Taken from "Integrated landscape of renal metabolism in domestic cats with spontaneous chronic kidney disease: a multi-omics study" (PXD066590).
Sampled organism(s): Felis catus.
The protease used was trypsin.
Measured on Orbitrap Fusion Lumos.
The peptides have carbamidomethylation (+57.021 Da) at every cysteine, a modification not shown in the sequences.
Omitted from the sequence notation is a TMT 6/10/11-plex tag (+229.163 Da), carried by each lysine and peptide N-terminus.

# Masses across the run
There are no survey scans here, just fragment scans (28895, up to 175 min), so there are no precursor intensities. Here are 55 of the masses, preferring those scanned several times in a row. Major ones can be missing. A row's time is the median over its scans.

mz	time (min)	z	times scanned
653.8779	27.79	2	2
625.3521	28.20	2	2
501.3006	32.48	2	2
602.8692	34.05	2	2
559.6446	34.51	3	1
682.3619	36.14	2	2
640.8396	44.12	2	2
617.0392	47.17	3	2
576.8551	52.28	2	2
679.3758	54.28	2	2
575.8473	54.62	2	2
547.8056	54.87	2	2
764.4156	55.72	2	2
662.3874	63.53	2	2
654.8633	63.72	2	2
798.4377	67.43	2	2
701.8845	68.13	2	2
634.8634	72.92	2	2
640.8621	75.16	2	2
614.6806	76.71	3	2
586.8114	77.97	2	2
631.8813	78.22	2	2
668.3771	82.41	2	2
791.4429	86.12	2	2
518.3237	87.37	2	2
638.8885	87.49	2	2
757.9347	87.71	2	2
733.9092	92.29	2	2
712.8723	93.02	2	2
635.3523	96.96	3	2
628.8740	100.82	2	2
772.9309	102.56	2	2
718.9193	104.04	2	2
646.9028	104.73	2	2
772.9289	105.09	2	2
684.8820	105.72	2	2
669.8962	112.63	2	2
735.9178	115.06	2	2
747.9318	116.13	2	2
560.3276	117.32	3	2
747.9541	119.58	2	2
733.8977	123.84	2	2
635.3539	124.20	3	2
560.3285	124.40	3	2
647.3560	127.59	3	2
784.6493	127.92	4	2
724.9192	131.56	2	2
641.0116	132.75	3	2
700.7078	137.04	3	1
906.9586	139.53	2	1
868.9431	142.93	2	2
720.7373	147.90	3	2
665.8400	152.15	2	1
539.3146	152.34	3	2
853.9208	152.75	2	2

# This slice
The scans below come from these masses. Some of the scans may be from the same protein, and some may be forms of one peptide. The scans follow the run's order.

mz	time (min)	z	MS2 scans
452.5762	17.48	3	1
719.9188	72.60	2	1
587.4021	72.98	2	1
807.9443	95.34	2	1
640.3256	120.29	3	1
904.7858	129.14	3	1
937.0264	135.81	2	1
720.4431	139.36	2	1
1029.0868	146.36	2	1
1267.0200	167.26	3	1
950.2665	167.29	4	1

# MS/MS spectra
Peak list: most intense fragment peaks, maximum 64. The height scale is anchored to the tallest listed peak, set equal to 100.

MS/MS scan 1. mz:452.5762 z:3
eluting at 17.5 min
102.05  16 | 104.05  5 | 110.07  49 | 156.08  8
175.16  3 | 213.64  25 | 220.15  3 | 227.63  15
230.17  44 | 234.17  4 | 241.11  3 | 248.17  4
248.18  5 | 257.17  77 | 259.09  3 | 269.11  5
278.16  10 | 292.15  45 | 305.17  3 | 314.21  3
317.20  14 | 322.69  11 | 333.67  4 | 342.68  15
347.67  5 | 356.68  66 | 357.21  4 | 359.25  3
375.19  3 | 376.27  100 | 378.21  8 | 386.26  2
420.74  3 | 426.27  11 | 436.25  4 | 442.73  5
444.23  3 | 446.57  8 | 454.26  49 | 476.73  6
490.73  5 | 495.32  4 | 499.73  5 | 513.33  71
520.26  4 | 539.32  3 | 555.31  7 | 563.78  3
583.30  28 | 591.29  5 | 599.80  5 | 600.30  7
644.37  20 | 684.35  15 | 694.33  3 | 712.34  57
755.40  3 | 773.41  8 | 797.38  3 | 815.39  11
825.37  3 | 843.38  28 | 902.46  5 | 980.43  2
Assignments:
| m/z | ion |
|---|---|
| 376.27 | y1 |
| 513.33 | y2 |
| 257.17 | y2²⁺ |
| 644.37 | y3 |
| 322.69 | y3²⁺ |
| 773.41 | y4 |
| 902.46 | y5 |
| 520.26 | y6²⁺ |
| 317.20 | b1 |
| 454.26 | b2 |
| 227.63 | b2²⁺ |
| 583.30 | b3 |
| 292.15 | b3²⁺ |
| 712.34 | b4 |
| 356.68 | b4²⁺ |
| 843.38 | b5 |
| 980.43 | b6 |
| 490.73 | b6²⁺ |
| 359.25 | y1-NH3 |
| 495.32 | y2-H2O |
| 755.40 | y4-H2O |
| 378.21 | y4-H2O²⁺ |
| 442.73 | y5-H2O²⁺ |
| 436.25 | b2-H2O |
| 694.33 | b4-H2O |
| 347.67 | b4-H2O²⁺ |
| 825.37 | b5-H2O |
| 426.27 | a2 |
| 555.31 | a3 |
| 684.35 | a4 |
| 815.39 | a5 |
| 446.57 | p-H2O³⁺ |
| 241.11 | int MH-CO |
| 259.09 | int EE |
| 269.11 | int MH |
| 102.05 | immonium E |
| 104.05 | immonium M |
| 110.07 | immonium H |
| 230.17 | cleaved tag |
Candidates: {"SHEEMHK": "very strong"}
Protein: Protein S100-A9 (A0ABI7X6K8)

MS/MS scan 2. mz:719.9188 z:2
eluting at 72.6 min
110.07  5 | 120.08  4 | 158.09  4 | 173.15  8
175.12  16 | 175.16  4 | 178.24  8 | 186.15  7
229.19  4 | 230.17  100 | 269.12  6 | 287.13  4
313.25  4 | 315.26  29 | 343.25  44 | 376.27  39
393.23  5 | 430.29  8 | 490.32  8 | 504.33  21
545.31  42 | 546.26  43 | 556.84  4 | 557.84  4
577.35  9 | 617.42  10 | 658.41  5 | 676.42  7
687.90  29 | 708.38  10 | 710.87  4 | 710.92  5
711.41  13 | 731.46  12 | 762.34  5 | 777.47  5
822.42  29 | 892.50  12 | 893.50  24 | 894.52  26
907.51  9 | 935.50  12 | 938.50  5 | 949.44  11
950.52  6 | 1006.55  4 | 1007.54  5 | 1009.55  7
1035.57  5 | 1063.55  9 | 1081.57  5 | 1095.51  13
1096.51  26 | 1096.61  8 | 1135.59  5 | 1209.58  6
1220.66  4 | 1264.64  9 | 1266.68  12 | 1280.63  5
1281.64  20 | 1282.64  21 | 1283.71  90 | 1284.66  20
Assignments:
| m/z | ion |
|---|---|
| 376.27 | y1 |
| 504.33 | y2 |
| 617.42 | y3 |
| 731.46 | y4 |
| 894.52 | y5 |
| 1009.55 | y6 |
| 343.25 | b1 |
| 430.29 | b2 |
| 545.31 | b3 |
| 708.38 | b4 |
| 822.42 | b5 |
| 935.50 | b6 |
| 1063.55 | b7 |
| 315.26 | a1 |
| 907.51 | a6 |
| 1035.57 | a7 |
| 711.41 | p-NH3²⁺ |
| 230.17 | cleaved tag |
Candidates: {"LSDYNIQK": "very strong"}
Protein: Ubiquitin-ribosomal protein eL40 fusion protein (UBA52, P63052)

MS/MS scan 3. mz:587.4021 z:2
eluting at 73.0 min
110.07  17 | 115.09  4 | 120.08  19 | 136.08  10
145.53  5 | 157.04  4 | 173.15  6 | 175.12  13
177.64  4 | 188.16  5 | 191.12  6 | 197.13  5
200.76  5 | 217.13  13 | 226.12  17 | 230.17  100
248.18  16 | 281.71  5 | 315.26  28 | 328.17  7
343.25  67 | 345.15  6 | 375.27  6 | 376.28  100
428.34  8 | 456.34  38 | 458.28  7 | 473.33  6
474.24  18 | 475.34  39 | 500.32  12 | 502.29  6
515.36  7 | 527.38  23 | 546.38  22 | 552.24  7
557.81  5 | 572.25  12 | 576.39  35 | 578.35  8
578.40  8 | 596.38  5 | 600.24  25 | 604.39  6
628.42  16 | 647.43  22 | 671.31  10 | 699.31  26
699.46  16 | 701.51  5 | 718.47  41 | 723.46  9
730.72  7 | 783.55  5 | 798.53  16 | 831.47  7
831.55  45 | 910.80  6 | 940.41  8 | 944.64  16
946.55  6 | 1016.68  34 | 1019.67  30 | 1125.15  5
Assignments:
| m/z | ion |
|---|---|
| 376.28 | y1 |
| 475.34 | y2 |
| 546.38 | y3 |
| 647.43 | y4 |
| 718.47 | y5 |
| 831.55 | y6 |
| 343.25 | b1 |
| 456.34 | b2 |
| 527.38 | b3 |
| 628.42 | b4 |
| 699.46 | b5 |
| 798.53 | b6 |
| 315.26 | a1 |
| 428.34 | a2 |
| 578.40 | p-H2O²⁺ |
| 230.17 | cleaved tag |
Candidates: {"LIATAVK": "very strong"}
Protein: Peroxisomal membrane protein PEX14 (PEX14, A0ABI8A219)

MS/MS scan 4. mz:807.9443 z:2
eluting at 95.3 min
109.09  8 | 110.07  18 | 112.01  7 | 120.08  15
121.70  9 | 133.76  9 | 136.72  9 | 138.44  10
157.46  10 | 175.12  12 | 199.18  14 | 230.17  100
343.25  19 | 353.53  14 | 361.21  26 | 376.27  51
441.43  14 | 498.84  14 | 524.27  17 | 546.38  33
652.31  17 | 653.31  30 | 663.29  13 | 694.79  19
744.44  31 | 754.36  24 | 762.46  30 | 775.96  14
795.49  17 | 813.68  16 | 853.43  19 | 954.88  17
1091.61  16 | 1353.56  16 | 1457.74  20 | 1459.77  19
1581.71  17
Assignments:
| m/z | ion |
|---|---|
| 376.27 | y1 |
| 546.38 | y3 |
| 762.46 | y5 |
| 1091.61 | y8 |
| 361.21 | b1 |
| 524.27 | b2 |
| 653.31 | b3 |
| 754.36 | b4 |
| 853.43 | b5 |
| 744.44 | y5-H2O |
| 230.17 | cleaved tag |
Candidates: {"MYETVSEGLK": "very strong"}
Protein: Glycosyl transferase CAP10 domain-containing protein (POGLUT3, A0ABI7XIP8)

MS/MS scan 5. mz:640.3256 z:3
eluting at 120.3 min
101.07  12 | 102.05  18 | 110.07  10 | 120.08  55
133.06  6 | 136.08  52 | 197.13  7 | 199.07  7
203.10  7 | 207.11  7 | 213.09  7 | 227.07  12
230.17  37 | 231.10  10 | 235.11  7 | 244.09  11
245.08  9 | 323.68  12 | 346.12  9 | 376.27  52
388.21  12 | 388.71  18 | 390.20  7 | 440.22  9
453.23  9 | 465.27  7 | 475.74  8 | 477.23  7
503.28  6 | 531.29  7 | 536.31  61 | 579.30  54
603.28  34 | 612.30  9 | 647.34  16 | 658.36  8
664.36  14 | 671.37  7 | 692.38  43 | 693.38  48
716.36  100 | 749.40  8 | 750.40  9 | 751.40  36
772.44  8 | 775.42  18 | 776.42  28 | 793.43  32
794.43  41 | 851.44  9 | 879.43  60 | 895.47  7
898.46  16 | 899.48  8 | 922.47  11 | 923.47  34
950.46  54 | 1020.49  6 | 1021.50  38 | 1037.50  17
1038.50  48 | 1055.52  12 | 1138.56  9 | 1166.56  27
Assignments:
| m/z | ion |
|---|---|
| 376.27 | y1 |
| 536.31 | y2 |
| 664.36 | y3 |
| 751.40 | y4 |
| 898.46 | y5 |
| 603.28 | b3 |
| 716.36 | b4 |
| 879.43 | b5 |
| 950.46 | b6 |
| 1021.50 | b7 |
| 647.34 | y3-NH3 |
| 851.44 | a5 |
| 922.47 | a6 |
| 207.11 | int YA-CO |
| 235.11 | int YA |
| 477.23 | int ELYA |
| 101.07 | immonium Q |
| 102.05 | immonium E |
| 120.08 | immonium F |
| 136.08 | immonium Y |
| 230.17 | cleaved tag |
Candidates: {"DEELYAAFSQCK": "very strong"}
Protein: Dihydropyrimidinase (DPYS, I4DDA6)

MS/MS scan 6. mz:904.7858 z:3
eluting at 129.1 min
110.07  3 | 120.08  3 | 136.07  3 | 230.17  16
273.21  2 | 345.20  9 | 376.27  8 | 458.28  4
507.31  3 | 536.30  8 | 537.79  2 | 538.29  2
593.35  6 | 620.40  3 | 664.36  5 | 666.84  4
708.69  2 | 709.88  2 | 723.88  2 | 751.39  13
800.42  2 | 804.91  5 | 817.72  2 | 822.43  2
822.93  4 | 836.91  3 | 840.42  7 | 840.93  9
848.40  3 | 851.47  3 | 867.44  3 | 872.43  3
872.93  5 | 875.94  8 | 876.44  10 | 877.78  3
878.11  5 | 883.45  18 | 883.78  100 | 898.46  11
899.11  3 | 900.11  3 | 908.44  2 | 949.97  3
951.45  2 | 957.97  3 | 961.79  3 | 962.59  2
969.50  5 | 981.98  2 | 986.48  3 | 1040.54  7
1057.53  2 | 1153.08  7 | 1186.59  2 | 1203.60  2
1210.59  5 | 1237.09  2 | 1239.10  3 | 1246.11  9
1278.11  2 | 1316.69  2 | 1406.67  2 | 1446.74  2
Against scan 5, the neutral mass is about 793.38 Da heavier. The peaks in common include that scan's y1, y2, y3, y4 and y5.
Assignments:
| m/z | ion |
|---|---|
| 376.27 | y1 |
| 536.30 | y2 |
| 664.36 | y3 |
| 751.39 | y4 |
| 898.46 | y5 |
| 969.50 | y6 |
| 1040.54 | y7 |
| 1203.60 | y8 |
| 1316.69 | y9 |
| 345.20 | b1 |
| 458.28 | b2 |
| 867.44 | b5 |
| 836.91 | b11²⁺ |
| 872.43 | b12²⁺ |
| 593.35 | a3 |
| 883.45 | p-CH4SO³⁺ |
| 899.11 | p-NH3³⁺ |
| 120.08 | immonium F |
| 136.07 | immonium Y |
| 230.17 | cleaved tag |
| 872.93 | b12²⁺ iso1 |
Candidates: {"DLYM(+15.99)VRDEELYAAFSQCK": "very strong"}
Protein: Dihydropyrimidinase (DPYS, I4DDA6)

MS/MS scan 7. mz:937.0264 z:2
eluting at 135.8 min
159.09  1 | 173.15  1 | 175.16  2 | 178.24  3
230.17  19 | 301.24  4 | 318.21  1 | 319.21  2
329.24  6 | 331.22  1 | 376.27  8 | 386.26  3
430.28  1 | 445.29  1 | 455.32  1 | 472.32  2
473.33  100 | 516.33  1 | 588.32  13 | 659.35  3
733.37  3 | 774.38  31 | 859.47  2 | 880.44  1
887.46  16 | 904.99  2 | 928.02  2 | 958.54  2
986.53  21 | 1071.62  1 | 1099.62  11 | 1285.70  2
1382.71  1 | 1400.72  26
Assignments:
| m/z | ion |
|---|---|
| 376.27 | y1 |
| 473.33 | y2 |
| 329.24 | b1 |
| 386.26 | b2 |
| 588.32 | b4 |
| 659.35 | b5 |
| 774.38 | b6 |
| 887.46 | b7 |
| 986.53 | b8 |
| 1099.62 | b9 |
| 1285.70 | b10 |
| 1400.72 | b11 |
| 455.32 | y2-H2O |
| 1382.71 | b11-H2O |
| 301.24 | a1 |
| 445.29 | a3 |
| 859.47 | a7 |
| 958.54 | a8 |
| 1071.62 | a9 |
| 928.02 | p-H2O²⁺ |
| 159.09 | immonium W |
| 230.17 | cleaved tag |
Candidates: {"VGSDADIVIWDPK": "very strong"}
Protein: Dihydropyrimidinase (DPYS, I4DDA6)

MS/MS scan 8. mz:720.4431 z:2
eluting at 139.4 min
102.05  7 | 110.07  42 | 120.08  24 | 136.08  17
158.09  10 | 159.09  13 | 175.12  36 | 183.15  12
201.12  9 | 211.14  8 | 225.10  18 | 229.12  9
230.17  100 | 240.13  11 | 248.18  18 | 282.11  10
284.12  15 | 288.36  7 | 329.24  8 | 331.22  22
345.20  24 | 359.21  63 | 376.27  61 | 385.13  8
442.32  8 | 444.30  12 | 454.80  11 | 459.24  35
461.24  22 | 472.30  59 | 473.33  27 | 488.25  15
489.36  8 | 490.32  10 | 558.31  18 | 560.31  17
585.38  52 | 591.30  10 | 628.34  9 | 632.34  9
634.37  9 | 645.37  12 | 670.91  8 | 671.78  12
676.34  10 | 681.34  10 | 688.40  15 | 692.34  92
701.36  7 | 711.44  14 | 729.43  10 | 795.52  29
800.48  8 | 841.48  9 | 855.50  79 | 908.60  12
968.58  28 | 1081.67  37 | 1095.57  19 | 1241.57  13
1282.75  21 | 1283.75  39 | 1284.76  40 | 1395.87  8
Assignments:
| m/z | ion |
|---|---|
| 175.12 | y1 |
| 461.24 | y5 |
| 645.37 | y7 |
| 855.50 | y9 |
| 968.58 | y10 |
| 1081.67 | y11 |
| 359.21 | b1 |
| 472.30 | b2 |
| 585.38 | b3 |
| 795.52 | b5 |
| 908.60 | b6 |
| 158.09 | y1-NH3 |
| 628.34 | y7-NH3 |
| 331.22 | a1 |
| 444.30 | a2 |
| 711.44 | p-H2O²⁺ |
| 102.05 | immonium E |
| 230.17 | cleaved tag |
Candidates: {"EILPLLAAAGSR": "very strong"}
Protein: NLR family member X1 (NLRX1, A0ABI7XRU9)

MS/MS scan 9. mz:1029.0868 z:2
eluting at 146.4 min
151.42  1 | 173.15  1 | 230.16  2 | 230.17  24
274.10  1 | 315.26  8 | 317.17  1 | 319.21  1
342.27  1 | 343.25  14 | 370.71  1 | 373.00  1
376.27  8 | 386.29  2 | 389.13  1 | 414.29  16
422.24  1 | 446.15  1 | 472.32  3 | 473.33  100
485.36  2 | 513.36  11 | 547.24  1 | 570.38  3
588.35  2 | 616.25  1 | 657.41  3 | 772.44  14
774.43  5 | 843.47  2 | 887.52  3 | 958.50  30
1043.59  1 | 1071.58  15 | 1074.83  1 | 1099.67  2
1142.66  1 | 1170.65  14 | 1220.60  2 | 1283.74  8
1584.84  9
Against scan 7, this peptide measures about 184.12 Da heavier. Shared peaks include that scan's y1 and y2. Shifted by that mass: that scan's b1 to 513.36 (b3 here), b2 to 570.38 (b4 here), b4 to 772.44 (b6 here), b5 to 843.47 (b7 here), b6 to 958.50 (b8 here).
Assignments:
| m/z | ion |
|---|---|
| 376.27 | y1 |
| 473.33 | y2 |
| 588.35 | y3 |
| 774.43 | y4 |
| 887.52 | y5 |
| 1099.67 | y7 |
| 343.25 | b1 |
| 414.29 | b2 |
| 513.36 | b3 |
| 570.38 | b4 |
| 657.41 | b5 |
| 772.44 | b6 |
| 843.47 | b7 |
| 958.50 | b8 |
| 1071.58 | b9 |
| 1170.65 | b10 |
| 1283.74 | b11 |
| 1584.84 | b13 |
| 315.26 | a1 |
| 386.29 | a2 |
| 485.36 | a3 |
| 1043.59 | a9 |
| 1142.66 | a10 |
| 274.10 | int SDA |
| 389.13 | int SDAD |
| 230.17 | cleaved tag |
Candidates: {"IAVGSDADIVIWDPK": "very strong"}
Protein: Dihydropyrimidinase (DPYS, I4DDA6)

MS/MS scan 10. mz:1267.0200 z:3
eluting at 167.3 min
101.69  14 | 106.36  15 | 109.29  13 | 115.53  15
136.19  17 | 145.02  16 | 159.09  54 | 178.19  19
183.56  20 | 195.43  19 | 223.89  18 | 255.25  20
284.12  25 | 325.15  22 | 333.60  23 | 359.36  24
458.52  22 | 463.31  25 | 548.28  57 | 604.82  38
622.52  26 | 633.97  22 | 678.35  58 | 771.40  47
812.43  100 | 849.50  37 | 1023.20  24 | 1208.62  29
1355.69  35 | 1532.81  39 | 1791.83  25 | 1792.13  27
Assignments:
| m/z | ion |
|---|---|
| 463.31 | y2 |
| 849.50 | y5 |
| 1532.81 | y11 |
| 812.43 | b6 |
| 1208.62 | b10 |
| 1355.69 | b11 |
| 284.12 | int PEG |
| 159.09 | immonium W |
Candidates: {"GGEEPLPEGLFWLLVTGQIPTEEQVSWLSK isolated at M+1": "weak"}
Protein: Citrate synthase (CS, A0ABI7ZYG6), if the peptide is right

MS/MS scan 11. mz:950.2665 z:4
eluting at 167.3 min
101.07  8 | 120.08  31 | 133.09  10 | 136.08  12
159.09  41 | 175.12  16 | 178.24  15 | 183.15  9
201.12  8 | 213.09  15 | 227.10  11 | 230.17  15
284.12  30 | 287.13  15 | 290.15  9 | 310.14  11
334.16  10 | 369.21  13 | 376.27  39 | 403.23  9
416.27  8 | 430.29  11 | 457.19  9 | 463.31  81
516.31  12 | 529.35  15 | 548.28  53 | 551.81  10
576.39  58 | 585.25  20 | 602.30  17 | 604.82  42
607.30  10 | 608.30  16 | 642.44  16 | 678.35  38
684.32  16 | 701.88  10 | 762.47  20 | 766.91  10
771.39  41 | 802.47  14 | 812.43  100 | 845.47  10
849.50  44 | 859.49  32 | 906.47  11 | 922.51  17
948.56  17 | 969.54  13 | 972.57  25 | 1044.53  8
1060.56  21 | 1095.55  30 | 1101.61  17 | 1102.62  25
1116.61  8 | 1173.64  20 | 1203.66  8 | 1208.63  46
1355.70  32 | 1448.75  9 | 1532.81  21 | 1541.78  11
Assignments:
| m/z | ion |
|---|---|
| 376.27 | y1 |
| 463.31 | y2 |
| 576.39 | y3 |
| 762.47 | y4 |
| 849.50 | y5 |
| 948.56 | y6 |
| 1532.81 | y11 |
| 766.91 | y11²⁺ |
| 602.30 | b4 |
| 812.43 | b6 |
| 1095.55 | b9 |
| 1208.63 | b10 |
| 1355.70 | b11 |
| 1541.78 | b12 |
| 201.12 | int VT |
| 227.10 | int EP |
| 284.12 | int PEG |
| 287.13 | int TGQ |
| 334.16 | int FW |
| 457.19 | int PTEE |
| 585.25 | int PTEEQ |
| 684.32 | int PTEEQV |
| 101.07 | immonium Q |
| 120.08 | immonium F |
| 159.09 | immonium W |
| 230.17 | cleaved tag |
Candidates: {"GGEEPLPEGLFWLLVTGQIPTEEQVSWLSK": "strong"}
Protein: Citrate synthase (CS, A0ABI7ZYG6)

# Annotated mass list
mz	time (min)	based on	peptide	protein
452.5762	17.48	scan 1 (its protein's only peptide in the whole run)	SHEEMHK	Protein S100-A9 (A0ABI7X6K8) (rests on one peptide)
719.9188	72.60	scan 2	LSDYNIQK	UBA52
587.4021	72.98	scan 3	LIATAVK	PEX14
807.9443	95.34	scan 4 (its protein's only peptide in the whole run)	MYETVSEGLK	POGLUT3 (rests on one peptide)
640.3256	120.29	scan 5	DEELYAAFSQCK	DPYS
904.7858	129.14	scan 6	DLYM(+15.99)VRDEELYAAFSQCK	DPYS
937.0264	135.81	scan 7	VGSDADIVIWDPK	DPYS
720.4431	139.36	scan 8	EILPLLAAAGSR	NLRX1
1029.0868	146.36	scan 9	IAVGSDADIVIWDPK	DPYS
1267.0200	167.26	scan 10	GGEEPLPEGLFWLLVTGQIPTEEQVSWLSK isolated at M+1 (uncertain)	Citrate synthase (A0ABI7ZYG6), if the peptide is right
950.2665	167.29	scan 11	GGEEPLPEGLFWLLVTGQIPTEEQVSWLSK	Citrate synthase (A0ABI7ZYG6)

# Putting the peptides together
- Scans 5, 6, 7 and 9: 4 peptides of Dihydropyrimidinase (DPYS, I4DDA6). These scans cover residues 166-183 and 395-409 of its 519 residues.